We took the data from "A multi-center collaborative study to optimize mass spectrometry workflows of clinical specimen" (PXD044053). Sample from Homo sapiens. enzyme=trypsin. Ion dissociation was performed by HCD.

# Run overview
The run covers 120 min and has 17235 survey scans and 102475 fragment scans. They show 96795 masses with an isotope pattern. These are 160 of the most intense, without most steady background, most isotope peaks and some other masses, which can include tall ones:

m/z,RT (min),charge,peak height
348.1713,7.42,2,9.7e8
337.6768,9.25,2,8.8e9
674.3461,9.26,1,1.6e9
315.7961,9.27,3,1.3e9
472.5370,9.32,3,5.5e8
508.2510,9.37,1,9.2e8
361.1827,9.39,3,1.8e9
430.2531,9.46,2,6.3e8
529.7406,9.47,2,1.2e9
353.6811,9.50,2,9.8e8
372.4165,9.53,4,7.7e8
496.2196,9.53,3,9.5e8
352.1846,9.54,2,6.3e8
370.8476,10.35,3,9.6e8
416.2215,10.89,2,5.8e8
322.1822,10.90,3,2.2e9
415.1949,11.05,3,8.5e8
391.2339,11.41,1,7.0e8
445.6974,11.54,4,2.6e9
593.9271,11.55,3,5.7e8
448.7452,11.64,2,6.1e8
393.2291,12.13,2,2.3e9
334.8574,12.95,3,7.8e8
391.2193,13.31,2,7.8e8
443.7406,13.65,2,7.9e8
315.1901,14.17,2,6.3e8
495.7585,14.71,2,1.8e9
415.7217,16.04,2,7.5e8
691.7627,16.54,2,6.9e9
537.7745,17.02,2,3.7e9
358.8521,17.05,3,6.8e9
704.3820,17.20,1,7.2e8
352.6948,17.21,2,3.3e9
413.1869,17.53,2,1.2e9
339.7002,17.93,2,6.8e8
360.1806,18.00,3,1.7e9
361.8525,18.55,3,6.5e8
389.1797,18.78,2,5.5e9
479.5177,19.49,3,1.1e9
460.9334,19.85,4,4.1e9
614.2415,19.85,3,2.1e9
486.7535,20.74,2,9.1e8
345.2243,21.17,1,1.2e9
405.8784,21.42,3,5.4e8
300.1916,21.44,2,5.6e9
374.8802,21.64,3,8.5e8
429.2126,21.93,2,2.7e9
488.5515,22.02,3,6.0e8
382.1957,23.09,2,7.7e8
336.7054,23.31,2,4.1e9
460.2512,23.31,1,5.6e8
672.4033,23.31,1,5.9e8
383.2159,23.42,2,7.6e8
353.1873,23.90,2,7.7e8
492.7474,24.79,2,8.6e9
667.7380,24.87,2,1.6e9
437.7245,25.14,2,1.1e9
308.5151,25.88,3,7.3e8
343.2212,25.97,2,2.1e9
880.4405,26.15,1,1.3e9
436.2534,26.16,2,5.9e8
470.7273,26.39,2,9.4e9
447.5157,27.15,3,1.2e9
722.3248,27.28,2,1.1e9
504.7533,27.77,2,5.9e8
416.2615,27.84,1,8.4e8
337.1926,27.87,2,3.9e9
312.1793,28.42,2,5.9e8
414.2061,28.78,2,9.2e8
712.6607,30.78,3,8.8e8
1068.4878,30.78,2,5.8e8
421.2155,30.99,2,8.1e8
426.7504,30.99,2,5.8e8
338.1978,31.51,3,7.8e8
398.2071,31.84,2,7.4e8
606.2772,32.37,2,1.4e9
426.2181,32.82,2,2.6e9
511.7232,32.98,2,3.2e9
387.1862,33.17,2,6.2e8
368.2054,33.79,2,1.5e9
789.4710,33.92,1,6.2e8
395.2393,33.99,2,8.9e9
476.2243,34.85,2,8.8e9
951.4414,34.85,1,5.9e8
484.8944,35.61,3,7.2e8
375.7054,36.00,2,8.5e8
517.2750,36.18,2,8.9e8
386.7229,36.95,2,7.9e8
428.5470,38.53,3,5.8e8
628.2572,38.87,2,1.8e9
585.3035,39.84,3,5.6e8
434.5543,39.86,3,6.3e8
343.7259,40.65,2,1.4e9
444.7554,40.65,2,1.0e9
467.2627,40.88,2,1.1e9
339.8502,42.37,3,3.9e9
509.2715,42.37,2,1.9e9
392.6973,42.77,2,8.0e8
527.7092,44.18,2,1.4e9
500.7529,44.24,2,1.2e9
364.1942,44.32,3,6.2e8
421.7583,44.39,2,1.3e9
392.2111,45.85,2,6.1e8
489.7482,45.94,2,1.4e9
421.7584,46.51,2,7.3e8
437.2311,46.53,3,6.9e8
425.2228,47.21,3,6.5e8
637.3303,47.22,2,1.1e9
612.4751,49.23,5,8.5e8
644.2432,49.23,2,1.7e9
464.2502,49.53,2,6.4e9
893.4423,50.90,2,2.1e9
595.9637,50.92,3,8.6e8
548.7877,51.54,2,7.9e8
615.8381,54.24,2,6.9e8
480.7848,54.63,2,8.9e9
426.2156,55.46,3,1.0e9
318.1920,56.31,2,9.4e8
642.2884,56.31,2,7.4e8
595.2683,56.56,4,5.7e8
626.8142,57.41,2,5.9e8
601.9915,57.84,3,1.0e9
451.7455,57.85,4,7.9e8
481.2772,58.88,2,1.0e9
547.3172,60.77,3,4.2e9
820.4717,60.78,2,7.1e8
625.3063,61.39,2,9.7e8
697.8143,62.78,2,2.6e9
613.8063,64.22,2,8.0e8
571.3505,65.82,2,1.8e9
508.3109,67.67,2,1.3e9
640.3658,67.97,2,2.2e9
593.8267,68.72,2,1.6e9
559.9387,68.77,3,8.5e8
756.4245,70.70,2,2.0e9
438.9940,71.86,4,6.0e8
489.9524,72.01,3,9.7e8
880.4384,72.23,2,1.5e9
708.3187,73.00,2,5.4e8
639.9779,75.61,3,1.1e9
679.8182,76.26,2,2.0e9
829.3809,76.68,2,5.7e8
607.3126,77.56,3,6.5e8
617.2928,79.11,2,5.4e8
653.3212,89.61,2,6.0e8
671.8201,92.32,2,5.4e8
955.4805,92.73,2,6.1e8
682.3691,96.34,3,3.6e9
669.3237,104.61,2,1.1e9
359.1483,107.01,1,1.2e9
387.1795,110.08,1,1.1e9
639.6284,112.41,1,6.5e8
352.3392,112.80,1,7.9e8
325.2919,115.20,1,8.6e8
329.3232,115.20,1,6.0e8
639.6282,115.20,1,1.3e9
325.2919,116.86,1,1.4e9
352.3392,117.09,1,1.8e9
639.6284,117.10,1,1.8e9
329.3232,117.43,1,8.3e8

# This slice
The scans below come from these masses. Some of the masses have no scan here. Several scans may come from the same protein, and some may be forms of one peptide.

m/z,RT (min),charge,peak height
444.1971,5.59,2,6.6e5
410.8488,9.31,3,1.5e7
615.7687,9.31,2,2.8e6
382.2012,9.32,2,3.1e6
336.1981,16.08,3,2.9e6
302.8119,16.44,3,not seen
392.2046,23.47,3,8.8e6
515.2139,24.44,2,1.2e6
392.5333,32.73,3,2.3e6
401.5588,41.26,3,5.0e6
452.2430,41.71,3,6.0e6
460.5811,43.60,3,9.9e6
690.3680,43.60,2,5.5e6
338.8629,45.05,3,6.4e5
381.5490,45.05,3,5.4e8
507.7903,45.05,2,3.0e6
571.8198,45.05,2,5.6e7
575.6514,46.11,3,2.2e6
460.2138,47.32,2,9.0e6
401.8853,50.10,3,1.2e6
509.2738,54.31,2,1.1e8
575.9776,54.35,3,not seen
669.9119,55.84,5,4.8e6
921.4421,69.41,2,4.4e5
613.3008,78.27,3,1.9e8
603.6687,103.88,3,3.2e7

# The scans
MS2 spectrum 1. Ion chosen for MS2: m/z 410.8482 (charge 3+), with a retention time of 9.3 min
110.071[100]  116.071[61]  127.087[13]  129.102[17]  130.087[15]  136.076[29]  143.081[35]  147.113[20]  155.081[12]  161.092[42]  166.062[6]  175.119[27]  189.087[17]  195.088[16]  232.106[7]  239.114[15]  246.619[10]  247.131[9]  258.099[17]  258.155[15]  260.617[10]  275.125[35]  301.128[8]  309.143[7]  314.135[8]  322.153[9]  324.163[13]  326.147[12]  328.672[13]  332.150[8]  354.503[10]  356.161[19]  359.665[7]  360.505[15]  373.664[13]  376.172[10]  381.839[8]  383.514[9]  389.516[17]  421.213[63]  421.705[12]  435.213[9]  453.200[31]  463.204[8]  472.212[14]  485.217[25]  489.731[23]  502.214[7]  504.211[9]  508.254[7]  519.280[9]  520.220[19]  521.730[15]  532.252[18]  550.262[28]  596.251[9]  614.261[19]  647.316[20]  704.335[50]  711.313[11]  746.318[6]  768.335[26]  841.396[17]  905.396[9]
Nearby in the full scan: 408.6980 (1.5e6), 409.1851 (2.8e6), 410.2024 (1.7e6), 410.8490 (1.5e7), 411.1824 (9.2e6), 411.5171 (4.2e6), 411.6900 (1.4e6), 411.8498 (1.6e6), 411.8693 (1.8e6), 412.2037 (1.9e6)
Proposed peptides:
#1 STHHGPEYM(ox)R (99%)
Fragment annotation:
110.071[100] [imm H]  116.071[61] [?]  127.087[13] [int GP-CO]  129.102[17] [?]  130.087[15] [?]  136.076[29] [imm Y]  143.081[35] [?]  147.113[20] [?]  155.081[12] [int GP]  161.092[42] [a2]  166.062[6] [?]  175.119[27] [y1]  189.087[17] [b2]  195.088[16] [int HG]  232.106[7] [b4^2+]  239.114[15] [int TH]  246.619[10] [?]  247.131[9] [int HH-CO]  258.099[17] [?]  258.155[15] [y2-CH4SO]  260.617[10] [b5^2+]  275.125[35] [int HH]  301.128[8] [?]  309.143[7] [b6^2+]  314.135[8] [?]  322.153[9] [y2]  324.163[13] [y5-CH4SO^2+]  326.147[12] [b3]  328.672[13] [?]  332.150[8] [?]  354.503[10] [?]  356.161[19] [y5^2+]  359.665[7] [?]  360.505[15] [?]  373.664[13] [b7^2+]  376.172[10] [int THH]  381.839[8] [y9^3+]  383.514[9] [?]  389.516[17] [precursor-CH4SO^3+]  421.213[63] [?]  421.705[12] [?]  435.213[9] [a4]  453.200[31] [y7^2+]  463.204[8] [b4]  472.212[14] [?]  485.217[25] [y3]  489.731[23] [y8-CH4SO^2+]  502.214[7] [b5-H2O]  504.211[9] [?]  508.254[7] [?]  519.280[9] [?]  520.220[19] [b5]  521.730[15] [y8^2+]  532.252[18] [?]  550.262[28] [y4-CH4SO]  596.251[9] [y4-H2O]  614.261[19] [y4]  647.316[20] [y5-CH4SO]  704.335[50] [y6-CH4SO]  711.313[11] [y5]  746.318[6] [b7]  768.335[26] [y6]  841.396[17] [y7-CH4SO]  905.396[9] [y7]

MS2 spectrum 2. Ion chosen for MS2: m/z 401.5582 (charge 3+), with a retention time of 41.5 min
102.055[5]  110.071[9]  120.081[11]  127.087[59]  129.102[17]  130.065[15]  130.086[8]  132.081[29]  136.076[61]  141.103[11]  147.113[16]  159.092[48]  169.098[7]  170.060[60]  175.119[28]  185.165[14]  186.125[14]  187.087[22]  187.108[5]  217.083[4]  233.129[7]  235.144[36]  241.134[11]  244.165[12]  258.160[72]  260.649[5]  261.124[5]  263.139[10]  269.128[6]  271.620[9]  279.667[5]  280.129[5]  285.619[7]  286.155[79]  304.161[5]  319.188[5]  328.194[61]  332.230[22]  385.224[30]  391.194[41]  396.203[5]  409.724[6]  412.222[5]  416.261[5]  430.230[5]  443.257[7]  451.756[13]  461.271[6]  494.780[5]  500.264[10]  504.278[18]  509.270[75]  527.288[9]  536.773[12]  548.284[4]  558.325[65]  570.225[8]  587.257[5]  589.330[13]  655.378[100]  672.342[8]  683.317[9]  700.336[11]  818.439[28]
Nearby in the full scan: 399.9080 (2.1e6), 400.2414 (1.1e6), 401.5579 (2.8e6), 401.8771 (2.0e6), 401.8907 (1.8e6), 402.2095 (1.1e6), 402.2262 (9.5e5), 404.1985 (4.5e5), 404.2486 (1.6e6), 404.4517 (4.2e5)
Proposed peptides:
#1 VWVYPPEK(cam)K (70%)
#2 other (30%)
Fragment annotation:
102.055[5] [imm E]  110.071[9] [?]  120.081[11] [?]  127.087[59] [?]  129.102[17] [y1-H2O]  130.065[15] [?]  130.086[8] [y1-NH3]  132.081[29] [?]  136.076[61] [imm Y]  141.103[11] [?]  147.113[16] [y1]  159.092[48] [imm W]  169.098[7] [?]  170.060[60] [?]  175.119[28] [?]  185.165[14] [?]  186.125[14] [?]  187.087[22] [?]  187.108[5] [?]  217.083[4] [?]  233.129[7] [int YP-CO]  235.144[36] [int VY-CO]  241.134[11] [?]  244.165[12] [?]  258.160[72] [a2]  260.649[5] [?]  261.124[5] [int YP]  263.139[10] [int VY]  269.128[6] [?]  271.620[9] [?]  279.667[5] [y4^2+]  280.129[5] [?]  285.619[7] [?]  286.155[79] [b2]  304.161[5] [?]  319.188[5] [y5-H2O^2+]  328.194[61] [y5^2+]  332.230[22] [y2]  385.224[30] [b3]  391.194[41] [?]  396.203[5] [?]  409.724[6] [y6^2+]  412.222[5] [int PEK(cam)]  416.261[5] [?]  430.230[5] [?]  443.257[7] [y3-H2O]  451.756[13] [?]  461.271[6] [y3]  494.780[5] [?]  500.264[10] [?]  504.278[18] [?]  509.270[75] [int PPEK(cam)]  527.288[9] [?]  536.773[12] [?]  548.284[4] [b4]  558.325[65] [y4]  570.225[8] [?]  587.257[5] [?]  589.330[13] [?]  655.378[100] [y5]  672.342[8] [?]  683.317[9] [?]  700.336[11] [?]  818.439[28] [y6]

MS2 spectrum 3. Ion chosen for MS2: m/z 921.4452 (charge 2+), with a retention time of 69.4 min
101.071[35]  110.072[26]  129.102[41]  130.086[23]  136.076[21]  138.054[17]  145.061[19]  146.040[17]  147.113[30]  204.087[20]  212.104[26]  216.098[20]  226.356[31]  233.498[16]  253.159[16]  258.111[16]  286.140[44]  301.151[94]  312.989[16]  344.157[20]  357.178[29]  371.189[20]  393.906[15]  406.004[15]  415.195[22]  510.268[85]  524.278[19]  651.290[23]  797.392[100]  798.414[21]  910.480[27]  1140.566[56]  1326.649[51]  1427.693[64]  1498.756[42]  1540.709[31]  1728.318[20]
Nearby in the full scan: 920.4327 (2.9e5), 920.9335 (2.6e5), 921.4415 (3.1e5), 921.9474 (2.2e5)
Proposed peptides:
#1 SGAQATWTELPW(kyn)PHEK (90%)
Fragment annotation:
101.071[35] [imm Q]  110.072[26] [imm H]  129.102[41] [y1-H2O]  130.086[23] [y1-NH3]  136.076[21] [?]  138.054[17] [?]  145.061[19] [b2]  146.040[17] [?]  147.113[30] [y1]  204.087[20] [?]  212.104[26] [?]  216.098[20] [b3]  226.356[31] [?]  233.498[16] [?]  253.159[16] [?]  258.111[16] [?]  286.140[44] [?]  301.151[94] [int QAT]  312.989[16] [?]  344.157[20] [b4]  357.178[29] [?]  371.189[20] [?]  393.906[15] [?]  406.004[15] [?]  415.195[22] [b5]  510.268[85] [y4]  524.278[19] [?]  651.290[23] [int PW(kyn)PHE]  797.392[100] [y6]  798.414[21] [?]  910.480[27] [y7]  1140.566[56] [y9]  1326.649[51] [y10]  1427.693[64] [y11]  1498.756[42] [y12]  1540.709[31] [?]  1728.318[20] [?]

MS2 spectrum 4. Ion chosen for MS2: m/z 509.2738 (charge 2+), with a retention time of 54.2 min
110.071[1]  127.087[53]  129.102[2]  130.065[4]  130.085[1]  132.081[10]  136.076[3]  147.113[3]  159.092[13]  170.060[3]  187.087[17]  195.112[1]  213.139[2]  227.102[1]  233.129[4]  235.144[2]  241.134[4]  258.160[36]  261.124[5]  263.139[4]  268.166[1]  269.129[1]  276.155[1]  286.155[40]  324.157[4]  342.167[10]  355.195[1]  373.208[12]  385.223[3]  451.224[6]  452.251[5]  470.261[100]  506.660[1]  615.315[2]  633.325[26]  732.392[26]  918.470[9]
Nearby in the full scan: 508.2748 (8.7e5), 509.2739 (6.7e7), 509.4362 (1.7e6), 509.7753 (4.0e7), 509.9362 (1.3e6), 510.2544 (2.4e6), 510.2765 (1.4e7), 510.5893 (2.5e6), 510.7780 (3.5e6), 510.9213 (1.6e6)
Proposed peptides:
#1 VWVYPPEK (99%)
Fragment annotation:
110.071[1] [?]  127.087[53] [?]  129.102[2] [y1-H2O]  130.065[4] [?]  130.085[1] [y1-NH3]  132.081[10] [?]  136.076[3] [imm Y]  147.113[3] [y1]  159.092[13] [imm W]  170.060[3] [?]  187.087[17] [?]  195.112[1] [int PP]  213.139[2] [?]  227.102[1] [int PE]  233.129[4] [int YP-CO]  235.144[2] [int VY-CO]  241.134[4] [?]  258.160[36] [a2]  261.124[5] [int YP]  263.139[4] [int VY]  268.166[1] [?]  269.129[1] [?]  276.155[1] [y2]  286.155[40] [b2]  324.157[4] [int PPE]  342.167[10] [?]  355.195[1] [y3-H2O]  373.208[12] [y3]  385.223[3] [b3]  451.224[6] [y7-NH3^2+]  452.251[5] [y4-H2O]  470.261[100] [y4]  506.660[1] [?]  615.315[2] [y5-H2O]  633.325[26] [y5]  732.392[26] [y6]  918.470[9] [y7]

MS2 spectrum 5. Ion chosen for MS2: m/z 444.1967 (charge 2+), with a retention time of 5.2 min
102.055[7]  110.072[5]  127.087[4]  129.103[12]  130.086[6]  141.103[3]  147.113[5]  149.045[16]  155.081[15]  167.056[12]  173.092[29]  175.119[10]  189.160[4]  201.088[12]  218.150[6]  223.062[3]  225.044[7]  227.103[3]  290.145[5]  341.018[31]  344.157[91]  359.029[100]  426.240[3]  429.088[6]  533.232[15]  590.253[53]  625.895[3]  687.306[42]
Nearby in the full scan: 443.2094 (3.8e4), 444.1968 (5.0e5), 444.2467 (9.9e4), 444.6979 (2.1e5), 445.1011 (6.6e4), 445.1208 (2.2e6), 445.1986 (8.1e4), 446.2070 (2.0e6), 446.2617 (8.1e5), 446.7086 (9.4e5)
Proposed peptides:
#1 AEPGGGEDR (98%)
Fragment annotation:
102.055[7] [imm E]  110.072[5] [?]  127.087[4] [int PG-CO]  129.103[12] [?]  130.086[6] [?]  141.103[3] [?]  147.113[5] [?]  149.045[16] [?]  155.081[15] [int PG]  167.056[12] [?]  173.092[29] [a2]  175.119[10] [y1]  189.160[4] [?]  201.088[12] [b2]  218.150[6] [?]  223.062[3] [?]  225.044[7] [?]  227.103[3] [int EP]  290.145[5] [y2]  341.018[31] [?]  344.157[91] [y7^2+]  359.029[100] [?]  426.240[3] [?]  429.088[6] [?]  533.232[15] [y5]  590.253[53] [y6]  625.895[3] [?]  687.306[42] [y7]

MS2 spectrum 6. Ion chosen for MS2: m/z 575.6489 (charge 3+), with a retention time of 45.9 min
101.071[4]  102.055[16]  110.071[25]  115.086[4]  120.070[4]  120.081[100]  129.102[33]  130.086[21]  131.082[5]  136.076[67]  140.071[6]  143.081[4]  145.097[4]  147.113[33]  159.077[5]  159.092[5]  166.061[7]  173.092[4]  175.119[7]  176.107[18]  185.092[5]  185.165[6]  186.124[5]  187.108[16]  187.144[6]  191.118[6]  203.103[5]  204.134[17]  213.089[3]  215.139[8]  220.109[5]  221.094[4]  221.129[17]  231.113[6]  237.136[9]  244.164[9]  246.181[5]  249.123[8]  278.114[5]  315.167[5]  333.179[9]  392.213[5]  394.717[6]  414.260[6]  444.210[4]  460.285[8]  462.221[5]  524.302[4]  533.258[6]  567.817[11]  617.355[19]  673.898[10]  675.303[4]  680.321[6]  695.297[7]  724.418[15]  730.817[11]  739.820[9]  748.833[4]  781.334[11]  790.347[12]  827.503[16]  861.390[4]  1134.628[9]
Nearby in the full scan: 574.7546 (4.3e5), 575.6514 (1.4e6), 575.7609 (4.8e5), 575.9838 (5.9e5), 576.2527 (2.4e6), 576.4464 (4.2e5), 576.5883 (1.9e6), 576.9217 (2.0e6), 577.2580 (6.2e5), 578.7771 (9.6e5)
Proposed peptides:
#1 GGYTLVSGYPKRLEK(cam) (35%)
#2 GGYTLVSGYPKRLE(cam)K (30%)
#3 GGYTLVSGYPK(cam)RLEK (10%)
#4 other (25%)
Localization is not certain.
Fragment annotation (best match):
101.071[4] [?]  102.055[16] [imm E]  110.071[25] [?]  115.086[4] [?]  120.070[4] [?]  120.081[100] [?]  129.102[33] [?]  130.086[21] [?]  131.082[5] [?]  136.076[67] [imm Y]  140.071[6] [?]  143.081[4] [?]  145.097[4] [?]  147.113[33] [?]  159.077[5] [?]  159.092[5] [?]  166.061[7] [?]  173.092[4] [?]  175.119[7] [?]  176.107[18] [?]  185.092[5] [?]  185.165[6] [?]  186.124[5] [y1-H2O]  187.108[16] [y1-NH3]  187.144[6] [?]  191.118[6] [?]  203.103[5] [?]  204.134[17] [y1]  213.089[3] [?]  215.139[8] [?]  220.109[5] [?]  221.094[4] [?]  221.129[17] [?]  231.113[6] [?]  237.136[9] [?]  244.164[9] [?]  246.181[5] [?]  249.123[8] [?]  278.114[5] [b3]  315.167[5] [y2-H2O]  333.179[9] [y2]  392.213[5] [?]  394.717[6] [?]  414.260[6] [y6^2+]  444.210[4] [?]  460.285[8] [?]  462.221[5] [?]  524.302[4] [y8^2+]  533.258[6] [?]  567.817[11] [y9^2+]  617.355[19] [y10^2+]  673.898[10] [y11^2+]  675.303[4] [?]  680.321[6] [?]  695.297[7] [?]  724.418[15] [y12^2+]  730.817[11] [?]  739.820[9] [?]  748.833[4] [?]  781.334[11] [?]  790.347[12] [?]  827.503[16] [y6]  861.390[4] [?]  1134.628[9] [y9]

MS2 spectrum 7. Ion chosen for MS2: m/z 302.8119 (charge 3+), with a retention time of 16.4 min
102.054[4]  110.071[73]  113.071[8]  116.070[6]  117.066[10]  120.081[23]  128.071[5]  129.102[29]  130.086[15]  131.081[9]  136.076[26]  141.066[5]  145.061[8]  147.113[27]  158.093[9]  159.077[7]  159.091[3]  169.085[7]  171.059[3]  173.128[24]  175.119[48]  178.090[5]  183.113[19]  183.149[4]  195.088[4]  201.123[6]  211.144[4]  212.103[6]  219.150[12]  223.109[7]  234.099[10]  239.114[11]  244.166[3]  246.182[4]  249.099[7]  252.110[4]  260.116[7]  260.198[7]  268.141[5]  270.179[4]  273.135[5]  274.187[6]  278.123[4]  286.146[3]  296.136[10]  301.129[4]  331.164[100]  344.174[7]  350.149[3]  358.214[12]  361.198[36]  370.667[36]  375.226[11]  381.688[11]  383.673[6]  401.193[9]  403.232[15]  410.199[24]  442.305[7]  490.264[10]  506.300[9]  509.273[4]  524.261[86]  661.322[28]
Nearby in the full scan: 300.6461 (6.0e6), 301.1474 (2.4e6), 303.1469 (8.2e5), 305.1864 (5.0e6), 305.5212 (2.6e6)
Proposed peptides:
#1 SGTHYWR (99%)
Fragment annotation:
102.054[4] [?]  110.071[73] [imm H]  113.071[8] [?]  116.070[6] [?]  117.066[10] [a2]  120.081[23] [?]  128.071[5] [?]  129.102[29] [?]  130.086[15] [?]  131.081[9] [int GT-CO]  136.076[26] [imm Y]  141.066[5] [int GT-H2O]  145.061[8] [b2]  147.113[27] [?]  158.093[9] [y1-NH3]  159.077[7] [int GT]  159.091[3] [imm W]  169.085[7] [?]  171.059[3] [?]  173.128[24] [?]  175.119[48] [y1]  178.090[5] [?]  183.113[19] [?]  183.149[4] [?]  195.088[4] [?]  201.123[6] [?]  211.144[4] [?]  212.103[6] [?]  219.150[12] [?]  223.109[7] [?]  234.099[10] [?]  239.114[11] [int TH]  244.166[3] [?]  246.182[4] [?]  249.099[7] [?]  252.110[4] [?]  260.116[7] [?]  260.198[7] [?]  268.141[5] [?]  270.179[4] [?]  273.135[5] [int HY-CO]  274.187[6] [?]  278.123[4] [int GTH-H2O]  286.146[3] [?]  296.136[10] [int GTH]  301.129[4] [int HY]  331.164[100] [y4^2+]  344.174[7] [y2-NH3]  350.149[3] [int YW]  358.214[12] [?]  361.198[36] [y2]  370.667[36] [?]  375.226[11] [?]  381.688[11] [y5^2+]  383.673[6] [?]  401.193[9] [y6-H2O^2+]  403.232[15] [?]  410.199[24] [y6^2+]  442.305[7] [?]  490.264[10] [?]  506.300[9] [?]  509.273[4] [?]  524.261[86] [y3]  661.322[28] [y4]

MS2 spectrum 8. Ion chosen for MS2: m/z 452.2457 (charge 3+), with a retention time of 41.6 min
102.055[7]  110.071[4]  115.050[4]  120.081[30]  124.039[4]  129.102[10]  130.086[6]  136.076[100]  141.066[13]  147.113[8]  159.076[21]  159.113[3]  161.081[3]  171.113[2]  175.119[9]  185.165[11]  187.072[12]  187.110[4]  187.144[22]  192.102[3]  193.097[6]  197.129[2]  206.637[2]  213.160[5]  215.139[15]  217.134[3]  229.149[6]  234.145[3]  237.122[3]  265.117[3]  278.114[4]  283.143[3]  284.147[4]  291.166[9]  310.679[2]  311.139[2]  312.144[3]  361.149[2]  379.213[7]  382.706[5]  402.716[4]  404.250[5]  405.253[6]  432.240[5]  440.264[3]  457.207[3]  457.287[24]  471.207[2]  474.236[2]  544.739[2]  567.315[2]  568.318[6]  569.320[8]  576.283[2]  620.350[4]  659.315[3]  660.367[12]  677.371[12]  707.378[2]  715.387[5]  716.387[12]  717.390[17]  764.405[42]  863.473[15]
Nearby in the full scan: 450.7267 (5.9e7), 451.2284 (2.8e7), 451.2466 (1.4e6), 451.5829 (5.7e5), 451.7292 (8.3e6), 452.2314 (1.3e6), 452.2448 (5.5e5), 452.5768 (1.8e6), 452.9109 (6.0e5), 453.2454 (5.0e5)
Proposed peptides:
#1 GGYTLVSGYPK(cam)R (40%)
#2 other (60%)
Fragment annotation:
102.055[7] [?]  110.071[4] [?]  115.050[4] [b2]  120.081[30] [?]  124.039[4] [?]  129.102[10] [?]  130.086[6] [?]  136.076[100] [imm Y]  141.066[13] [?]  147.113[8] [?]  159.076[21] [?]  159.113[3] [int VS-CO]  161.081[3] [?]  171.113[2] [?]  175.119[9] [y1]  185.165[11] [int LV-CO]  187.072[12] [?]  187.110[4] [int VS]  187.144[22] [int TL-CO]  192.102[3] [?]  193.097[6] [?]  197.129[2] [int TL-H2O]  206.637[2] [?]  213.160[5] [int LV]  215.139[15] [int TL]  217.134[3] [?]  229.149[6] [y3^2+]  234.145[3] [?]  237.122[3] [int YT-CO]  265.117[3] [int YT]  278.114[4] [b3]  283.143[3] [?]  284.147[4] [?]  291.166[9] [?]  310.679[2] [y4^2+]  311.139[2] [?]  312.144[3] [?]  361.149[2] [b4-H2O]  379.213[7] [?]  382.706[5] [y6^2+]  402.716[4] [?]  404.250[5] [?]  405.253[6] [?]  432.240[5] [y7^2+]  440.264[3] [y3-NH3]  457.207[3] [?]  457.287[24] [y3]  471.207[2] [?]  474.236[2] [b5-H2O]  544.739[2] [?]  567.315[2] [?]  568.318[6] [?]  569.320[8] [?]  576.283[2] [?]  620.350[4] [y4]  659.315[3] [?]  660.367[12] [?]  677.371[12] [y5]  707.378[2] [?]  715.387[5] [?]  716.387[12] [?]  717.390[17] [?]  764.405[42] [y6]  863.473[15] [y7]

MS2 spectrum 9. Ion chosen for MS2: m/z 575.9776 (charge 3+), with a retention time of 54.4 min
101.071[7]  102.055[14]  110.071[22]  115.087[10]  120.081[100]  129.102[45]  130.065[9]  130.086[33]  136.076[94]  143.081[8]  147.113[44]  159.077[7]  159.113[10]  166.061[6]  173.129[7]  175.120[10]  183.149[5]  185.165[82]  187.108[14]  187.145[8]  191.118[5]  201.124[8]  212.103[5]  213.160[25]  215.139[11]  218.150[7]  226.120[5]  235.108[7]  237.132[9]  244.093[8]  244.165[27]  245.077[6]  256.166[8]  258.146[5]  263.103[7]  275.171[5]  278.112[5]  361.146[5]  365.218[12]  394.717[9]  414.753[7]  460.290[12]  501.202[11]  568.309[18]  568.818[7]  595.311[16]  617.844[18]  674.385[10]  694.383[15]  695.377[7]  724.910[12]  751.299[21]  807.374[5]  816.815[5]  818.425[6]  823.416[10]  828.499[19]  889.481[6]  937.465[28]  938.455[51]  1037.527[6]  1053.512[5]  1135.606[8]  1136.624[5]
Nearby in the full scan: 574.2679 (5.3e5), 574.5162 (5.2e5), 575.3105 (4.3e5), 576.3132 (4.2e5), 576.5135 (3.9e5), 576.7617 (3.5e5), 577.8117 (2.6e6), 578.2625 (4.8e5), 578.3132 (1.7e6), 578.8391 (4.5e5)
Proposed peptides:
#1 GGYTLVSGYPK(cm)RLEK (35%)
#2 other (65%)
Fragment annotation:
101.071[7] [?]  102.055[14] [imm E]  110.071[22] [?]  115.087[10] [?]  120.081[100] [?]  129.102[45] [y1-H2O]  130.065[9] [?]  130.086[33] [y1-NH3]  136.076[94] [imm Y]  143.081[8] [?]  147.113[44] [y1]  159.077[7] [?]  159.113[10] [?]  166.061[6] [?]  173.129[7] [?]  175.120[10] [?]  183.149[5] [?]  185.165[82] [?]  187.108[14] [?]  187.145[8] [?]  191.118[5] [?]  201.124[8] [?]  212.103[5] [?]  213.160[25] [?]  215.139[11] [?]  218.150[7] [?]  226.120[5] [?]  235.108[7] [?]  237.132[9] [?]  244.093[8] [?]  244.165[27] [?]  245.077[6] [?]  256.166[8] [?]  258.146[5] [y2-H2O]  263.103[7] [?]  275.171[5] [?]  278.112[5] [b3]  361.146[5] [?]  365.218[12] [?]  394.717[9] [?]  414.753[7] [y6^2+]  460.290[12] [?]  501.202[11] [?]  568.309[18] [y9^2+]  568.818[7] [?]  595.311[16] [?]  617.844[18] [y10^2+]  674.385[10] [y11^2+]  694.383[15] [?]  695.377[7] [?]  724.910[12] [y12^2+]  751.299[21] [?]  807.374[5] [?]  816.815[5] [?]  818.425[6] [?]  823.416[10] [?]  828.499[19] [y6]  889.481[6] [?]  937.465[28] [?]  938.455[51] [?]  1037.527[6] [?]  1053.512[5] [?]  1135.606[8] [y9]  1136.624[5] [?]

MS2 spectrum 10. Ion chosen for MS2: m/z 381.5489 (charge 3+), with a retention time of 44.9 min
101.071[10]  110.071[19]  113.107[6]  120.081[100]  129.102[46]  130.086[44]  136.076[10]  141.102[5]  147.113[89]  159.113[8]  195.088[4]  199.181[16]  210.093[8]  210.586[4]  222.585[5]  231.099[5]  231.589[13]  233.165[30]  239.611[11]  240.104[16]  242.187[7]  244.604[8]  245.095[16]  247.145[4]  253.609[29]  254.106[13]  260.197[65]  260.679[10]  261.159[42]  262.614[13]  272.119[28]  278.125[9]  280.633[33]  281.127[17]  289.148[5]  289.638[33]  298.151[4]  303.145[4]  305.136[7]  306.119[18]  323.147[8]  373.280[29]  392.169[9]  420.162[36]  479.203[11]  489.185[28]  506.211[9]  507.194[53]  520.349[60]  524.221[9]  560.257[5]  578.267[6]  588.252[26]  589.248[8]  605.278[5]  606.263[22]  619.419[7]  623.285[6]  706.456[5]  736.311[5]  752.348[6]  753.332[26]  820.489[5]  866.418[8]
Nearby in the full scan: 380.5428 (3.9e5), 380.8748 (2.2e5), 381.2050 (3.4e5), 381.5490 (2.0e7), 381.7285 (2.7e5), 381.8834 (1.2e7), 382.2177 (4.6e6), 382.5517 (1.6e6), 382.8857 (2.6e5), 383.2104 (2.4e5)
Proposed peptides:
#1 QGHNSVFLIK (99%)
Fragment annotation:
101.071[10] [a1]  110.071[19] [imm H]  113.107[6] [?]  120.081[100] [imm F]  129.102[46] [y1-H2O]  130.086[44] [y1-NH3]  136.076[10] [?]  141.102[5] [?]  147.113[89] [y1]  159.113[8] [?]  195.088[4] [int GH]  199.181[16] [?]  210.093[8] [b4-H2O^2+]  210.586[4] [b4-NH3^2+]  222.585[5] [?]  231.099[5] [?]  231.589[13] [?]  233.165[30] [int FL-CO]  239.611[11] [?]  240.104[16] [?]  242.187[7] [y2-H2O]  244.604[8] [?]  245.095[16] [?]  247.145[4] [int VF]  253.609[29] [b5-H2O^2+]  254.106[13] [?]  260.197[65] [y2]  260.679[10] [y4^2+]  261.159[42] [int FL]  262.614[13] [b5^2+]  272.119[28] [?]  278.125[9] [?]  280.633[33] [?]  281.127[17] [?]  289.148[5] [?]  289.638[33] [?]  298.151[4] [?]  303.145[4] [b6-H2O^2+]  305.136[7] [b3-H2O]  306.119[18] [b3-NH3]  323.147[8] [b3]  373.280[29] [y3]  392.169[9] [?]  420.162[36] [b4-NH3]  479.203[11] [?]  489.185[28] [?]  506.211[9] [b5-H2O]  507.194[53] [b5-NH3]  520.349[60] [y4]  524.221[9] [b5]  560.257[5] [?]  578.267[6] [?]  588.252[26] [?]  589.248[8] [?]  605.278[5] [b6-H2O]  606.263[22] [b6-NH3]  619.419[7] [y5]  623.285[6] [b6]  706.456[5] [y6]  736.311[5] [?]  752.348[6] [b7-H2O]  753.332[26] [b7-NH3]  820.489[5] [y7]  866.418[8] [b8-NH3]

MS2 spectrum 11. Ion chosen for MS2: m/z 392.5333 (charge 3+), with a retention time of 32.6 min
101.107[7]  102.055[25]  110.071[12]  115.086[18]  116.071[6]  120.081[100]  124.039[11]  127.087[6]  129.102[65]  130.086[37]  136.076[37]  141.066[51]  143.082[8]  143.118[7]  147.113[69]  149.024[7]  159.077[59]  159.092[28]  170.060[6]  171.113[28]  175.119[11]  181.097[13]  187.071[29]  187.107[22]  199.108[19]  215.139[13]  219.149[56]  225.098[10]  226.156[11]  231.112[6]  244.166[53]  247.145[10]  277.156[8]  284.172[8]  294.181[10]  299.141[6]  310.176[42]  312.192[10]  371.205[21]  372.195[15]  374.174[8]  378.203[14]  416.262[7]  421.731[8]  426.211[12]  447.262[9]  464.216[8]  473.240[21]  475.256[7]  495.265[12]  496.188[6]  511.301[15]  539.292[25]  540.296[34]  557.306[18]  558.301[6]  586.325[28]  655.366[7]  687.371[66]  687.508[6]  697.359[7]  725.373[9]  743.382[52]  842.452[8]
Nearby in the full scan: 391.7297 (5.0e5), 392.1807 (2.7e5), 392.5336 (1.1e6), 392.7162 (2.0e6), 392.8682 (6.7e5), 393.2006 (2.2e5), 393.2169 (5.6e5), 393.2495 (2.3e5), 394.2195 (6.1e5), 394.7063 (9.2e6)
Proposed peptides:
#1 GEFVWK(cm)SHK (75%)
#2 other (25%)
Fragment annotation:
101.107[7] [imm K]  102.055[25] [imm E]  110.071[12] [imm H]  115.086[18] [?]  116.071[6] [?]  120.081[100] [imm F]  124.039[11] [?]  127.087[6] [?]  129.102[65] [y1-H2O]  130.086[37] [y1-NH3]  136.076[37] [?]  141.066[51] [?]  143.082[8] [?]  143.118[7] [?]  147.113[69] [y1]  149.024[7] [?]  159.077[59] [a2]  159.092[28] [imm W]  170.060[6] [?]  171.113[28] [?]  175.119[11] [?]  181.097[13] [?]  187.071[29] [b2]  187.107[22] [?]  199.108[19] [?]  215.139[13] [?]  219.149[56] [?]  225.098[10] [?]  226.156[11] [?]  231.112[6] [?]  244.166[53] [?]  247.145[10] [?]  277.156[8] [?]  284.172[8] [y2]  294.181[10] [?]  299.141[6] [?]  310.176[42] [?]  312.192[10] [?]  371.205[21] [y3]  372.195[15] [y5^2+]  374.174[8] [?]  378.203[14] [?]  416.262[7] [?]  421.731[8] [y6^2+]  426.211[12] [?]  447.262[9] [?]  464.216[8] [?]  473.240[21] [?]  475.256[7] [?]  495.265[12] [y7^2+]  496.188[6] [?]  511.301[15] [?]  539.292[25] [y4-H2O]  540.296[34] [?]  557.306[18] [y4]  558.301[6] [?]  586.325[28] [?]  655.366[7] [?]  687.371[66] [?]  687.508[6] [?]  697.359[7] [?]  725.373[9] [y5-H2O]  743.382[52] [y5]  842.452[8] [y6]

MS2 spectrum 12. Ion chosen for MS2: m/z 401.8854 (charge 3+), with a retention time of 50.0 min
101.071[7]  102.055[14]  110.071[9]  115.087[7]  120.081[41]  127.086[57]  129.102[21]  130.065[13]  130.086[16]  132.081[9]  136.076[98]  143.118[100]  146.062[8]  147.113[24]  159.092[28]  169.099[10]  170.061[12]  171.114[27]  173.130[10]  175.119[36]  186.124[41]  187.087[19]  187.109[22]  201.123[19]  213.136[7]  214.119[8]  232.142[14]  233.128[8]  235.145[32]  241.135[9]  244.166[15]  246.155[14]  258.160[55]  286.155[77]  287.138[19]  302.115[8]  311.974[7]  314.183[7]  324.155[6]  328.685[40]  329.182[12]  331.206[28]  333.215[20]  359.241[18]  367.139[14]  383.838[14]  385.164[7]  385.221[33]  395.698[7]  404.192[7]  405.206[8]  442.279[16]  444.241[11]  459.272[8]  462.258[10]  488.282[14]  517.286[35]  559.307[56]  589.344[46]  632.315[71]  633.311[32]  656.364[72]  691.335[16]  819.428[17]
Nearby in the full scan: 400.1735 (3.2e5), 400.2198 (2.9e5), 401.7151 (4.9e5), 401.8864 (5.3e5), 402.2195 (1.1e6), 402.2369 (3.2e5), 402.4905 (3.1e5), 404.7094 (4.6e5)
Relative to scan 4, this peptide measures about 186.10 Da heavier. Shared peaks include that scan's b2, b3 and y1. Moved by the same mass: scan 4's y2 to 462.258 (y3 here), y3 to 559.307 (y4 here), y4 to 656.364 (y5 here), y5 to 819.428 (y6 here).
Proposed peptides:
#1 VWVYPPEK(cm)K (75%)
#2 other (25%)
Fragment annotation:
101.071[7] [?]  102.055[14] [imm E]  110.071[9] [?]  115.087[7] [?]  120.081[41] [?]  127.086[57] [?]  129.102[21] [y1-H2O]  130.065[13] [?]  130.086[16] [y1-NH3]  132.081[9] [?]  136.076[98] [imm Y]  143.118[100] [?]  146.062[8] [?]  147.113[24] [y1]  159.092[28] [imm W]  169.099[10] [?]  170.061[12] [?]  171.114[27] [?]  173.130[10] [?]  175.119[36] [?]  186.124[41] [?]  187.087[19] [?]  187.109[22] [?]  201.123[19] [?]  213.136[7] [?]  214.119[8] [?]  232.142[14] [?]  233.128[8] [?]  235.145[32] [?]  241.135[9] [?]  244.166[15] [?]  246.155[14] [?]  258.160[55] [a2]  286.155[77] [b2]  287.138[19] [?]  302.115[8] [?]  311.974[7] [?]  314.183[7] [?]  324.155[6] [int PPE]  328.685[40] [y5^2+]  329.182[12] [?]  331.206[28] [?]  333.215[20] [y2]  359.241[18] [?]  367.139[14] [?]  383.838[14] [?]  385.164[7] [?]  385.221[33] [b3]  395.698[7] [?]  404.192[7] [?]  405.206[8] [?]  442.279[16] [?]  444.241[11] [y3-H2O]  459.272[8] [?]  462.258[10] [y3]  488.282[14] [?]  517.286[35] [?]  559.307[56] [y4]  589.344[46] [?]  632.315[71] [?]  633.311[32] [?]  656.364[72] [y5]  691.335[16] [?]  819.428[17] [y6]

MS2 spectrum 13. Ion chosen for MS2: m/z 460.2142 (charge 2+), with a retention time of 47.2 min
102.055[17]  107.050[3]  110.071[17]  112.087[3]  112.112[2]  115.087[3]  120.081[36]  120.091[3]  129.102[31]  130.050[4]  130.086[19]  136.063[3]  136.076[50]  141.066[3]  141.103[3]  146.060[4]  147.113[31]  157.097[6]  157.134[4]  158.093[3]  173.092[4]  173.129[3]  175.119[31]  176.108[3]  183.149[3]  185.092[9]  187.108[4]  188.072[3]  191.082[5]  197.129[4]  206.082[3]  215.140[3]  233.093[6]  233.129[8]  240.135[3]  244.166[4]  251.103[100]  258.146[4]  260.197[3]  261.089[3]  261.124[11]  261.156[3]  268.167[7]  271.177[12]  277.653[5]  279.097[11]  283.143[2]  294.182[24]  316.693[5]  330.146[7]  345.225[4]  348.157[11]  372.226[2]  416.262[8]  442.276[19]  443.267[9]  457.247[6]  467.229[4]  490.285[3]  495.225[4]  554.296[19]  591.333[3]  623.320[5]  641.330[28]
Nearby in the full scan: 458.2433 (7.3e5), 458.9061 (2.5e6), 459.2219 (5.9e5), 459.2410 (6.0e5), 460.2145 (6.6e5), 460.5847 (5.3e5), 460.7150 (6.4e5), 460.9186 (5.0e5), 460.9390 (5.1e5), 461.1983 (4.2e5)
Proposed peptides:
#1 DYSPYFK (80%)
#2 other (20%)
Fragment annotation:
102.055[17] [?]  107.050[3] [?]  110.071[17] [?]  112.087[3] [?]  112.112[2] [?]  115.087[3] [?]  120.081[36] [imm F]  120.091[3] [?]  129.102[31] [y1-H2O]  130.050[4] [?]  130.086[19] [y1-NH3]  136.063[3] [?]  136.076[50] [imm Y]  141.066[3] [?]  141.103[3] [?]  146.060[4] [?]  147.113[31] [y1]  157.097[6] [int SP-CO]  157.134[4] [?]  158.093[3] [?]  173.092[4] [?]  173.129[3] [?]  175.119[31] [?]  176.108[3] [?]  183.149[3] [?]  185.092[9] [int SP]  187.108[4] [?]  188.072[3] [?]  191.082[5] [?]  197.129[4] [?]  206.082[3] [?]  215.140[3] [?]  233.093[6] [?]  233.129[8] [int PY-CO]  240.135[3] [?]  244.166[4] [?]  251.103[100] [a2]  258.146[4] [?]  260.197[3] [?]  261.089[3] [b2-H2O]  261.124[11] [int PY]  261.156[3] [?]  268.167[7] [?]  271.177[12] [?]  277.653[5] [y4^2+]  279.097[11] [b2]  283.143[2] [?]  294.182[24] [y2]  316.693[5] [?]  330.146[7] [int YSP-H2O]  345.225[4] [?]  348.157[11] [int YSP]  372.226[2] [?]  416.262[8] [?]  442.276[19] [?]  443.267[9] [?]  457.247[6] [y3]  467.229[4] [?]  490.285[3] [?]  495.225[4] [int SPYF]  554.296[19] [y4]  591.333[3] [?]  623.320[5] [y5-H2O]  641.330[28] [y5]

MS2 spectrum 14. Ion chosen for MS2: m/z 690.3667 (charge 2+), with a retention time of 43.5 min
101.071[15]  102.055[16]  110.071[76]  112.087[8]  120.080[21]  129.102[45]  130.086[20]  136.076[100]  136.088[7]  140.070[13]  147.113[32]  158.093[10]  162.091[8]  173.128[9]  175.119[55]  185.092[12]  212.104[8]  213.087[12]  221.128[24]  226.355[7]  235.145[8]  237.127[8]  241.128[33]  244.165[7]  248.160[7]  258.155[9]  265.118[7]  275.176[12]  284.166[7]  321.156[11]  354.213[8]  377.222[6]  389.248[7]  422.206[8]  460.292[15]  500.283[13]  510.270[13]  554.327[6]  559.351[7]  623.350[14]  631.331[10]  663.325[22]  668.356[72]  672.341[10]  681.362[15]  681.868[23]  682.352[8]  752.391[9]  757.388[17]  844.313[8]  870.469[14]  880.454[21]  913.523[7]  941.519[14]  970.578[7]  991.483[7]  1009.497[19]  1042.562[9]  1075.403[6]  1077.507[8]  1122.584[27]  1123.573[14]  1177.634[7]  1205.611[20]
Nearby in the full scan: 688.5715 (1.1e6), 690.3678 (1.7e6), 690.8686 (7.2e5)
Proposed peptides:
#1 TRLEQEIATYR (99%)
Fragment annotation:
101.071[15] [imm Q]  102.055[16] [imm E]  110.071[76] [?]  112.087[8] [imm R-NH3]  120.080[21] [?]  129.102[45] [?]  130.086[20] [?]  136.076[100] [imm Y]  136.088[7] [?]  140.070[13] [?]  147.113[32] [?]  158.093[10] [y1-NH3]  162.091[8] [?]  173.128[9] [?]  175.119[55] [y1]  185.092[12] [?]  212.104[8] [?]  213.087[12] [?]  221.128[24] [?]  226.355[7] [?]  235.145[8] [?]  237.127[8] [?]  241.128[33] [b2-NH3]  244.165[7] [?]  248.160[7] [?]  258.155[9] [b2]  265.118[7] [int TY]  275.176[12] [?]  284.166[7] [?]  321.156[11] [y2-NH3]  354.213[8] [b3-NH3]  377.222[6] [?]  389.248[7] [?]  422.206[8] [y3-NH3]  460.292[15] [?]  500.283[13] [b4]  510.270[13] [y4]  554.327[6] [?]  559.351[7] [?]  623.350[14] [y5]  631.331[10] [y10-NH3^2+]  663.325[22] [?]  668.356[72] [?]  672.341[10] [?]  681.362[15] [precursor-H2O^2+]  681.868[23] [precursor-NH3^2+]  682.352[8] [?]  752.391[9] [y6]  757.388[17] [b6]  844.313[8] [?]  870.469[14] [b7]  880.454[21] [y7]  913.523[7] [?]  941.519[14] [b8]  970.578[7] [?]  991.483[7] [y8-H2O]  1009.497[19] [y8]  1042.562[9] [b9]  1075.403[6] [?]  1077.507[8] [?]  1122.584[27] [y9]  1123.573[14] [?]  1177.634[7] [?]  1205.611[20] [b10]

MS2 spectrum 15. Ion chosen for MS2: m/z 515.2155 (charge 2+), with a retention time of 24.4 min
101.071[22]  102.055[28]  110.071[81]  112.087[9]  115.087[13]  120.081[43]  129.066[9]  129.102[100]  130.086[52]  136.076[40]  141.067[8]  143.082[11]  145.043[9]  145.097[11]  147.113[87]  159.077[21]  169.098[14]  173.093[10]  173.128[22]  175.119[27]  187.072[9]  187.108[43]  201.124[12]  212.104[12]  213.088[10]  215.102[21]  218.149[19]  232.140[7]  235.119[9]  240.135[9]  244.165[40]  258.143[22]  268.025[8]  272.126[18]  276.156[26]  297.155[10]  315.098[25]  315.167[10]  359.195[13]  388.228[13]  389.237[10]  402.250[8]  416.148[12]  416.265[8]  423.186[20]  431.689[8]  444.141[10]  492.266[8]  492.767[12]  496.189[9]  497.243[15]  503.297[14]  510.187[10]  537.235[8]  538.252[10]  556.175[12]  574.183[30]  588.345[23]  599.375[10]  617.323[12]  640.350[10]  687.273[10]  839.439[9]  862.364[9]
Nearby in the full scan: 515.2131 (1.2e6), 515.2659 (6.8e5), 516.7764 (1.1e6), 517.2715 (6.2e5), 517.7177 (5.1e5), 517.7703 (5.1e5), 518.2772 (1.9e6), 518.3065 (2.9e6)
Proposed peptides:
#1 VDGALC(triox)M(ox)EK (90%)
Fragment annotation:
101.071[22] [?]  102.055[28] [imm E]  110.071[81] [?]  112.087[9] [?]  115.087[13] [?]  120.081[43] [?]  129.066[9] [?]  129.102[100] [y1-H2O]  130.086[52] [y1-NH3]  136.076[40] [?]  141.067[8] [?]  143.082[11] [?]  145.043[9] [?]  145.097[11] [?]  147.113[87] [y1]  159.077[21] [?]  169.098[14] [?]  173.093[10] [?]  173.128[22] [?]  175.119[27] [?]  187.072[9] [?]  187.108[43] [a2]  201.124[12] [?]  212.104[12] [?]  213.088[10] [?]  215.102[21] [b2]  218.149[19] [?]  232.140[7] [?]  235.119[9] [?]  240.135[9] [?]  244.165[40] [?]  258.143[22] [y2-H2O]  268.025[8] [?]  272.126[18] [b3]  276.156[26] [y2]  297.155[10] [?]  315.098[25] [?]  315.167[10] [?]  359.195[13] [y3-CH4SO]  388.228[13] [?]  389.237[10] [?]  402.250[8] [?]  416.148[12] [?]  416.265[8] [?]  423.186[20] [y3]  431.689[8] [?]  444.141[10] [?]  492.266[8] [?]  492.767[12] [?]  496.189[9] [?]  497.243[15] [?]  503.297[14] [?]  510.187[10] [y4-CH4SO]  537.235[8] [?]  538.252[10] [?]  556.175[12] [y4-H2O]  574.183[30] [y4]  588.345[23] [?]  599.375[10] [?]  617.323[12] [?]  640.350[10] [?]  687.273[10] [y5]  839.439[9] [?]  862.364[9] [?]

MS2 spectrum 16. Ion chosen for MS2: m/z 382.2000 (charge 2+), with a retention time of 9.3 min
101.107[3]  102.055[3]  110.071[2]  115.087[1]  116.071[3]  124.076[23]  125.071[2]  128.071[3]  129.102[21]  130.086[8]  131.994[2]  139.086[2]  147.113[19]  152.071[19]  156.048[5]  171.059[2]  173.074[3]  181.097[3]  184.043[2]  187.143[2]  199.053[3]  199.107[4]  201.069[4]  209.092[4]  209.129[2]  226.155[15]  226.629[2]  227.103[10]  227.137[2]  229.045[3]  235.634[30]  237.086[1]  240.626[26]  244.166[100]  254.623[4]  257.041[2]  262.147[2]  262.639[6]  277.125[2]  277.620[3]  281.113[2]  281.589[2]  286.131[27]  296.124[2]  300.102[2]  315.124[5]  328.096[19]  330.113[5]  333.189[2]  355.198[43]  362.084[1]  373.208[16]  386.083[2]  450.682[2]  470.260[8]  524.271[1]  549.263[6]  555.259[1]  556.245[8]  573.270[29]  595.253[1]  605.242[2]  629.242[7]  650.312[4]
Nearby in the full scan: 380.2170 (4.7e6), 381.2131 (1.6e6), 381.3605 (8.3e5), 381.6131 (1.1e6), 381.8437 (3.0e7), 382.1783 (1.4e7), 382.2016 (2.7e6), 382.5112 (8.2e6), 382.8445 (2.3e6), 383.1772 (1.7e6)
Proposed peptides:
#1 LTSEASR (90%)
Fragment annotation:
101.107[3] [?]  102.055[3] [imm E]  110.071[2] [?]  115.087[1] [?]  116.071[3] [?]  124.076[23] [?]  125.071[2] [?]  128.071[3] [?]  129.102[21] [?]  130.086[8] [?]  131.994[2] [?]  139.086[2] [?]  147.113[19] [?]  152.071[19] [?]  156.048[5] [?]  171.059[2] [?]  173.074[3] [?]  181.097[3] [?]  184.043[2] [?]  187.143[2] [a2]  199.053[3] [?]  199.107[4] [?]  201.069[4] [?]  209.092[4] [?]  209.129[2] [?]  226.155[15] [?]  226.629[2] [?]  227.103[10] [?]  227.137[2] [?]  229.045[3] [?]  235.634[30] [?]  237.086[1] [?]  240.626[26] [?]  244.166[100] [?]  254.623[4] [?]  257.041[2] [?]  262.147[2] [y2]  262.639[6] [?]  277.125[2] [?]  277.620[3] [?]  281.113[2] [?]  281.589[2] [?]  286.131[27] [?]  296.124[2] [?]  300.102[2] [?]  315.124[5] [?]  328.096[19] [?]  330.113[5] [?]  333.189[2] [y3]  355.198[43] [?]  362.084[1] [?]  373.208[16] [?]  386.083[2] [?]  450.682[2] [?]  470.260[8] [?]  524.271[1] [?]  549.263[6] [y5]  555.259[1] [?]  556.245[8] [?]  573.270[29] [?]  595.253[1] [?]  605.242[2] [?]  629.242[7] [?]  650.312[4] [y6]

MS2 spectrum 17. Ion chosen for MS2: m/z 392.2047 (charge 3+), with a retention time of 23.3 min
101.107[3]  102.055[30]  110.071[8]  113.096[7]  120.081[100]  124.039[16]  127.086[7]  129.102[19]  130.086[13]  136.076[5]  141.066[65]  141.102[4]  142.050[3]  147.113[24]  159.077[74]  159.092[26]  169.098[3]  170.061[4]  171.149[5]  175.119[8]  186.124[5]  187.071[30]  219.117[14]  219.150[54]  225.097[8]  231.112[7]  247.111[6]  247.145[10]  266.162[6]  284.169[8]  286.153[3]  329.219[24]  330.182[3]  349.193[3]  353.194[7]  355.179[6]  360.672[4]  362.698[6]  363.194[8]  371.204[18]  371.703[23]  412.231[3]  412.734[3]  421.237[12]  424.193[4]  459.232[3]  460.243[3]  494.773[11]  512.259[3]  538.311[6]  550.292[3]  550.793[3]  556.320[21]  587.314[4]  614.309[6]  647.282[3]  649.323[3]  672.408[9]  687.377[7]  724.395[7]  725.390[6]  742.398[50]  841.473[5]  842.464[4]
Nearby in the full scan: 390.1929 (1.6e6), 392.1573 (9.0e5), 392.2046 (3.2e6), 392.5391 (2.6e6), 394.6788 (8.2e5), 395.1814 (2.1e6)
Proposed peptides:
#1 GEFVWK(cam)SHK (90%)
Fragment annotation:
101.107[3] [imm K]  102.055[30] [imm E]  110.071[8] [imm H]  113.096[7] [?]  120.081[100] [imm F]  124.039[16] [?]  127.086[7] [?]  129.102[19] [y1-H2O]  130.086[13] [y1-NH3]  136.076[5] [?]  141.066[65] [?]  141.102[4] [?]  142.050[3] [?]  147.113[24] [y1]  159.077[74] [a2]  159.092[26] [imm W]  169.098[3] [?]  170.061[4] [?]  171.149[5] [?]  175.119[8] [?]  186.124[5] [?]  187.071[30] [b2]  219.117[14] [?]  219.150[54] [int FV-CO]  225.097[8] [int SH]  231.112[7] [?]  247.111[6] [?]  247.145[10] [int FV]  266.162[6] [y2-H2O]  284.169[8] [y2]  286.153[3] [int VW]  329.219[24] [?]  330.182[3] [y7^3+]  349.193[3] [?]  353.194[7] [y3-H2O]  355.179[6] [?]  360.672[4] [?]  362.698[6] [y5-H2O^2+]  363.194[8] [y5-NH3^2+]  371.204[18] [y3]  371.703[23] [y5^2+]  412.231[3] [y6-H2O^2+]  412.734[3] [?]  421.237[12] [y6^2+]  424.193[4] [?]  459.232[3] [int WK(cam)S]  460.243[3] [?]  494.773[11] [y7^2+]  512.259[3] [?]  538.311[6] [y4-H2O]  550.292[3] [y8-H2O^2+]  550.793[3] [y8-H2O^2+ M+1]  556.320[21] [y4]  587.314[4] [?]  614.309[6] [?]  647.282[3] [?]  649.323[3] [?]  672.408[9] [?]  687.377[7] [?]  724.395[7] [y5-H2O]  725.390[6] [?]  742.398[50] [y5]  841.473[5] [y6]  842.464[4] [?]

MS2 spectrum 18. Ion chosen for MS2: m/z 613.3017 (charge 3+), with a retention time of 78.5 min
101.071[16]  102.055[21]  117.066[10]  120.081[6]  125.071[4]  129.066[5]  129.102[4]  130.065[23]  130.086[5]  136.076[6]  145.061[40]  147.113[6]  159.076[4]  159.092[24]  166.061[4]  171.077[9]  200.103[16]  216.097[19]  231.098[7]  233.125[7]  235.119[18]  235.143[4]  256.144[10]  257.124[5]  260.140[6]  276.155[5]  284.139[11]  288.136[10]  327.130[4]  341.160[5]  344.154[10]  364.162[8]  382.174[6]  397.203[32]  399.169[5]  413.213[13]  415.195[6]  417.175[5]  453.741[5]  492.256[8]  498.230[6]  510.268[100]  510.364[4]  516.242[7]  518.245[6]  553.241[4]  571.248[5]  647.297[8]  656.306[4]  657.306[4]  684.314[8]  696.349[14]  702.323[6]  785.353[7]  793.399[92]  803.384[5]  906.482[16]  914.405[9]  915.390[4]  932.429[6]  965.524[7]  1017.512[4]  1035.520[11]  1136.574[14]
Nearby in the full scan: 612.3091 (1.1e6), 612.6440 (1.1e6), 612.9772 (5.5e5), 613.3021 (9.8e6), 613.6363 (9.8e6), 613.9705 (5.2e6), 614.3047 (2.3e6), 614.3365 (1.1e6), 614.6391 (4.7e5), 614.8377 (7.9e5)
Compared with scan 3, the neutral mass is about 3.99 Da lighter. Shared peaks include that scan's b2, b3, b4, b5, y1 and y4. Moved by the same mass: scan 3's y6 to 793.399, y7 to 906.482, y9 to 1136.574.
Proposed peptides:
#1 SGAQATWTELPWPHEK (99%)
Fragment annotation:
101.071[16] [imm Q]  102.055[21] [imm E]  117.066[10] [a2]  120.081[6] [?]  125.071[4] [?]  129.066[5] [int GA]  129.102[4] [y1-H2O]  130.065[23] [?]  130.086[5] [y1-NH3]  136.076[6] [?]  145.061[40] [b2]  147.113[6] [y1]  159.076[4] [?]  159.092[24] [imm W]  166.061[4] [?]  171.077[9] [?]  200.103[16] [int AQ]  216.097[19] [b3]  231.098[7] [int TE]  233.125[7] [?]  235.119[18] [int PH]  235.143[4] [?]  256.144[10] [int PW-CO]  257.124[5] [int GAQ]  260.140[6] [int TW-CO]  276.155[5] [y2]  284.139[11] [int PW]  288.136[10] [int TW]  327.130[4] [b4-NH3]  341.160[5] [?]  344.154[10] [b4]  364.162[8] [int PHE]  382.174[6] [?]  397.203[32] [y6^2+]  399.169[5] [int WTE-H2O]  413.213[13] [y3]  415.195[6] [b5]  417.175[5] [int WTE]  453.741[5] [y7^2+]  492.256[8] [y4-H2O]  498.230[6] [b6-H2O]  510.268[100] [y4]  510.364[4] [?]  516.242[7] [b6]  518.245[6] [?]  553.241[4] [?]  571.248[5] [?]  647.297[8] [int PWPHE]  656.306[4] [?]  657.306[4] [?]  684.314[8] [b7-H2O]  696.349[14] [y5]  702.323[6] [b7]  785.353[7] [b8-H2O]  793.399[92] [y6]  803.384[5] [?]  906.482[16] [y7]  914.405[9] [b9-H2O]  915.390[4] [b9-NH3]  932.429[6] [?]  965.524[7] [?]  1017.512[4] [y8-H2O]  1035.520[11] [y8]  1136.574[14] [y9]

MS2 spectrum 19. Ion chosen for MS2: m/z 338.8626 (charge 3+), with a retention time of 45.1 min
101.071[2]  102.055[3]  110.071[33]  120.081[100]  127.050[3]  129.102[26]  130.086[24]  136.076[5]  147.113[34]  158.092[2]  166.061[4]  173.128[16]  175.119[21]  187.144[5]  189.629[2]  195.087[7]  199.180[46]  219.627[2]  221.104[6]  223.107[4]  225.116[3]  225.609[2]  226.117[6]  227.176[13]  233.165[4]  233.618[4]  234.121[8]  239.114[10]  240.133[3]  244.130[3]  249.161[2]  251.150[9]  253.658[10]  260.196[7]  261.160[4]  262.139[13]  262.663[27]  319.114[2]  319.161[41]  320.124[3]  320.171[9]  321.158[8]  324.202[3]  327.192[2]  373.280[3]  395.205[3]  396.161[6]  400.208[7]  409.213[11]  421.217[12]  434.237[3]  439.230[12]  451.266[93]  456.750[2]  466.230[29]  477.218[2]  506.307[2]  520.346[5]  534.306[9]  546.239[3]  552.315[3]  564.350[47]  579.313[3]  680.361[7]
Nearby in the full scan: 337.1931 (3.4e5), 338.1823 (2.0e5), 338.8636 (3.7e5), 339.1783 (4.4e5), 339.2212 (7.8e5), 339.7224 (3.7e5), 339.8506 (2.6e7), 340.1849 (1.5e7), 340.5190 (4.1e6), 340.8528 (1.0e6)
Compared with scan 10, the neutral mass is about 128.06 Da lighter. The two peak together, so the shorter may have broken off the longer in the ion source. Shared peaks include that scan's y1, y2, y3 and y4. Moved by the same mass: scan 10's b3 to 195.087 (b2 here), b5 to 396.161 (b4 here).
Proposed peptides:
#1 GHNSVFLIK (99%)
Fragment annotation:
101.071[2] [?]  102.055[3] [?]  110.071[33] [imm H]  120.081[100] [imm F]  127.050[3] [?]  129.102[26] [y1-H2O]  130.086[24] [y1-NH3]  136.076[5] [?]  147.113[34] [y1]  158.092[2] [?]  166.061[4] [?]  173.128[16] [?]  175.119[21] [?]  187.144[5] [y3^2+]  189.629[2] [?]  195.087[7] [b2]  199.180[46] [?]  219.627[2] [?]  221.104[6] [?]  223.107[4] [?]  225.116[3] [?]  225.609[2] [?]  226.117[6] [?]  227.176[13] [?]  233.165[4] [?]  233.618[4] [?]  234.121[8] [?]  239.114[10] [b5-H2O^2+]  240.133[3] [?]  244.130[3] [?]  249.161[2] [?]  251.150[9] [?]  253.658[10] [?]  260.196[7] [y2]  261.160[4] [?]  262.139[13] [?]  262.663[27] [?]  319.114[2] [?]  319.161[41] [?]  320.124[3] [?]  320.171[9] [?]  321.158[8] [?]  324.202[3] [?]  327.192[2] [?]  373.280[3] [y3]  395.205[3] [?]  396.161[6] [b4]  400.208[7] [?]  409.213[11] [?]  421.217[12] [?]  434.237[3] [?]  439.230[12] [?]  451.266[93] [?]  456.750[2] [?]  466.230[29] [?]  477.218[2] [b5-H2O]  506.307[2] [?]  520.346[5] [y4]  534.306[9] [?]  546.239[3] [?]  552.315[3] [?]  564.350[47] [?]  579.313[3] [?]  680.361[7] [?]

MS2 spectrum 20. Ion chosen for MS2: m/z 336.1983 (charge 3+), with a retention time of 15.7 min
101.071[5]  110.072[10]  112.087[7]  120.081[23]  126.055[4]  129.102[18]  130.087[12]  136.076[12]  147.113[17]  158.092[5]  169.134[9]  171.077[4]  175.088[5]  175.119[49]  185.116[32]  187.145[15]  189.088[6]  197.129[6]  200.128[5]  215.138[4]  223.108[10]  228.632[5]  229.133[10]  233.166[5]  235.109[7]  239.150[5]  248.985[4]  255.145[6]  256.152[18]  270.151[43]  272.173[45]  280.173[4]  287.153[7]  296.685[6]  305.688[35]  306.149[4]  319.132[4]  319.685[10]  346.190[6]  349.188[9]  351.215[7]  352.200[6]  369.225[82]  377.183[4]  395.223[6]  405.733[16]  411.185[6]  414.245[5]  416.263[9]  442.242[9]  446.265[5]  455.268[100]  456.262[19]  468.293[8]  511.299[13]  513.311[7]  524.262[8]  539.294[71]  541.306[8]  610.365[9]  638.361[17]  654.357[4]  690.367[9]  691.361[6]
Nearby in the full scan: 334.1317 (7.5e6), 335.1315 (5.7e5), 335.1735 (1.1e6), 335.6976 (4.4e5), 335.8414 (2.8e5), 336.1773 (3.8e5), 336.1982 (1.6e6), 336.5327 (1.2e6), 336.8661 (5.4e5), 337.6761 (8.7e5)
Proposed peptides:
#1 PVRGEVPPR (99%)
Fragment annotation:
101.071[5] [?]  110.072[10] [?]  112.087[7] [imm R-NH3]  120.081[23] [?]  126.055[4] [?]  129.102[18] [?]  130.087[12] [?]  136.076[12] [?]  147.113[17] [?]  158.092[5] [y1-NH3]  169.134[9] [a2]  171.077[4] [?]  175.088[5] [?]  175.119[49] [y1]  185.116[32] [y3^2+]  187.145[15] [?]  189.088[6] [?]  197.129[6] [b2]  200.128[5] [?]  215.138[4] [?]  223.108[10] [?]  228.632[5] [?]  229.133[10] [?]  233.166[5] [?]  235.109[7] [?]  239.150[5] [?]  248.985[4] [?]  255.145[6] [y2-NH3]  256.152[18] [?]  270.151[43] [b5^2+]  272.173[45] [y2]  280.173[4] [?]  287.153[7] [?]  296.685[6] [?]  305.688[35] [?]  306.149[4] [?]  319.132[4] [?]  319.685[10] [b6^2+]  346.190[6] [?]  349.188[9] [?]  351.215[7] [y3-H2O]  352.200[6] [y3-NH3]  369.225[82] [y3]  377.183[4] [?]  395.223[6] [?]  405.733[16] [y7^2+]  411.185[6] [?]  414.245[5] [?]  416.263[9] [?]  442.242[9] [int VRGE]  446.265[5] [y8-H2O^2+]  455.268[100] [y8^2+]  456.262[19] [?]  468.293[8] [y4]  511.299[13] [a5]  513.311[7] [?]  524.262[8] [?]  539.294[71] [b5]  541.306[8] [?]  610.365[9] [a6]  638.361[17] [b6]  654.357[4] [y6]  690.367[9] [?]  691.361[6] [?]

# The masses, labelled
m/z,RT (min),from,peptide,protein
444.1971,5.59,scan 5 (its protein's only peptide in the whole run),AEPGGGEDR,SORCS2 (rests on one peptide)
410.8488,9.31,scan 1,STHHGPEYM(ox)R,HPX
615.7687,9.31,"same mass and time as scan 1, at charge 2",STHHGPEYM(ox)R,HPX
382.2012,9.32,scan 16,LTSEASR,CD163
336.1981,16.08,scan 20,PVRGEVPPR,HPX
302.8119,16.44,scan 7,SGTHYWR,HPX
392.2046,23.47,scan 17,GEFVWK(cam)SHK,HPX
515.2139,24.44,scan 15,VDGALC(triox)M(ox)EK,HPX
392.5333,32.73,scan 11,GEFVWK(cm)SHK (uncertain),"HPX, if the peptide is right"
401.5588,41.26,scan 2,VWVYPPEK(cam)K (uncertain),"HPX, if the peptide is right"
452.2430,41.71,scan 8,GGYTLVSGYPK(cam)R (only a guess),"HPX, if the peptide is right"
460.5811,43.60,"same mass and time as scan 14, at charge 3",TRLEQEIATYR,KRT14 (or a close relative)
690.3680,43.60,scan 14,TRLEQEIATYR,KRT14 (or a close relative)
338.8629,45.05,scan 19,GHNSVFLIK,HPX
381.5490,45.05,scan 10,QGHNSVFLIK,HPX
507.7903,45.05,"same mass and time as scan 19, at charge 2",GHNSVFLIK,HPX
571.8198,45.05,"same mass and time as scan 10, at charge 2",QGHNSVFLIK,HPX
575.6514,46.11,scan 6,GGYTLVSGYPKRLEK(cam) (only a guess),"HPX, if the peptide is right"
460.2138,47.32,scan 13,DYSPYFK (uncertain),"KRT14 (or a close relative), if the peptide is right"
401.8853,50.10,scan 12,VWVYPPEK(cm)K (uncertain),"HPX, if the peptide is right"
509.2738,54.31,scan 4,VWVYPPEK,HPX
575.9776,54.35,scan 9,GGYTLVSGYPK(cm)RLEK (only a guess),"HPX, if the peptide is right"
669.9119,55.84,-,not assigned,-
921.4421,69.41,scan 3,SGAQATWTELPW(kyn)PHEK,HPX
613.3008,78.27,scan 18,SGAQATWTELPWPHEK,HPX
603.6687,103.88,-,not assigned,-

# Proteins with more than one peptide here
- Scans 1, 3, 4, 7, 10, 15, 17, 18, 19 and 20: 9 peptides of Hemopexin (HPX, P02790). These scans cover residues 72-80, 103-112, 116-123, 211-219, 247-256, 278-284 and 387-411 of its 462 residues. Scans 2, 6, 8, 9, 11 and 12 may belong here too.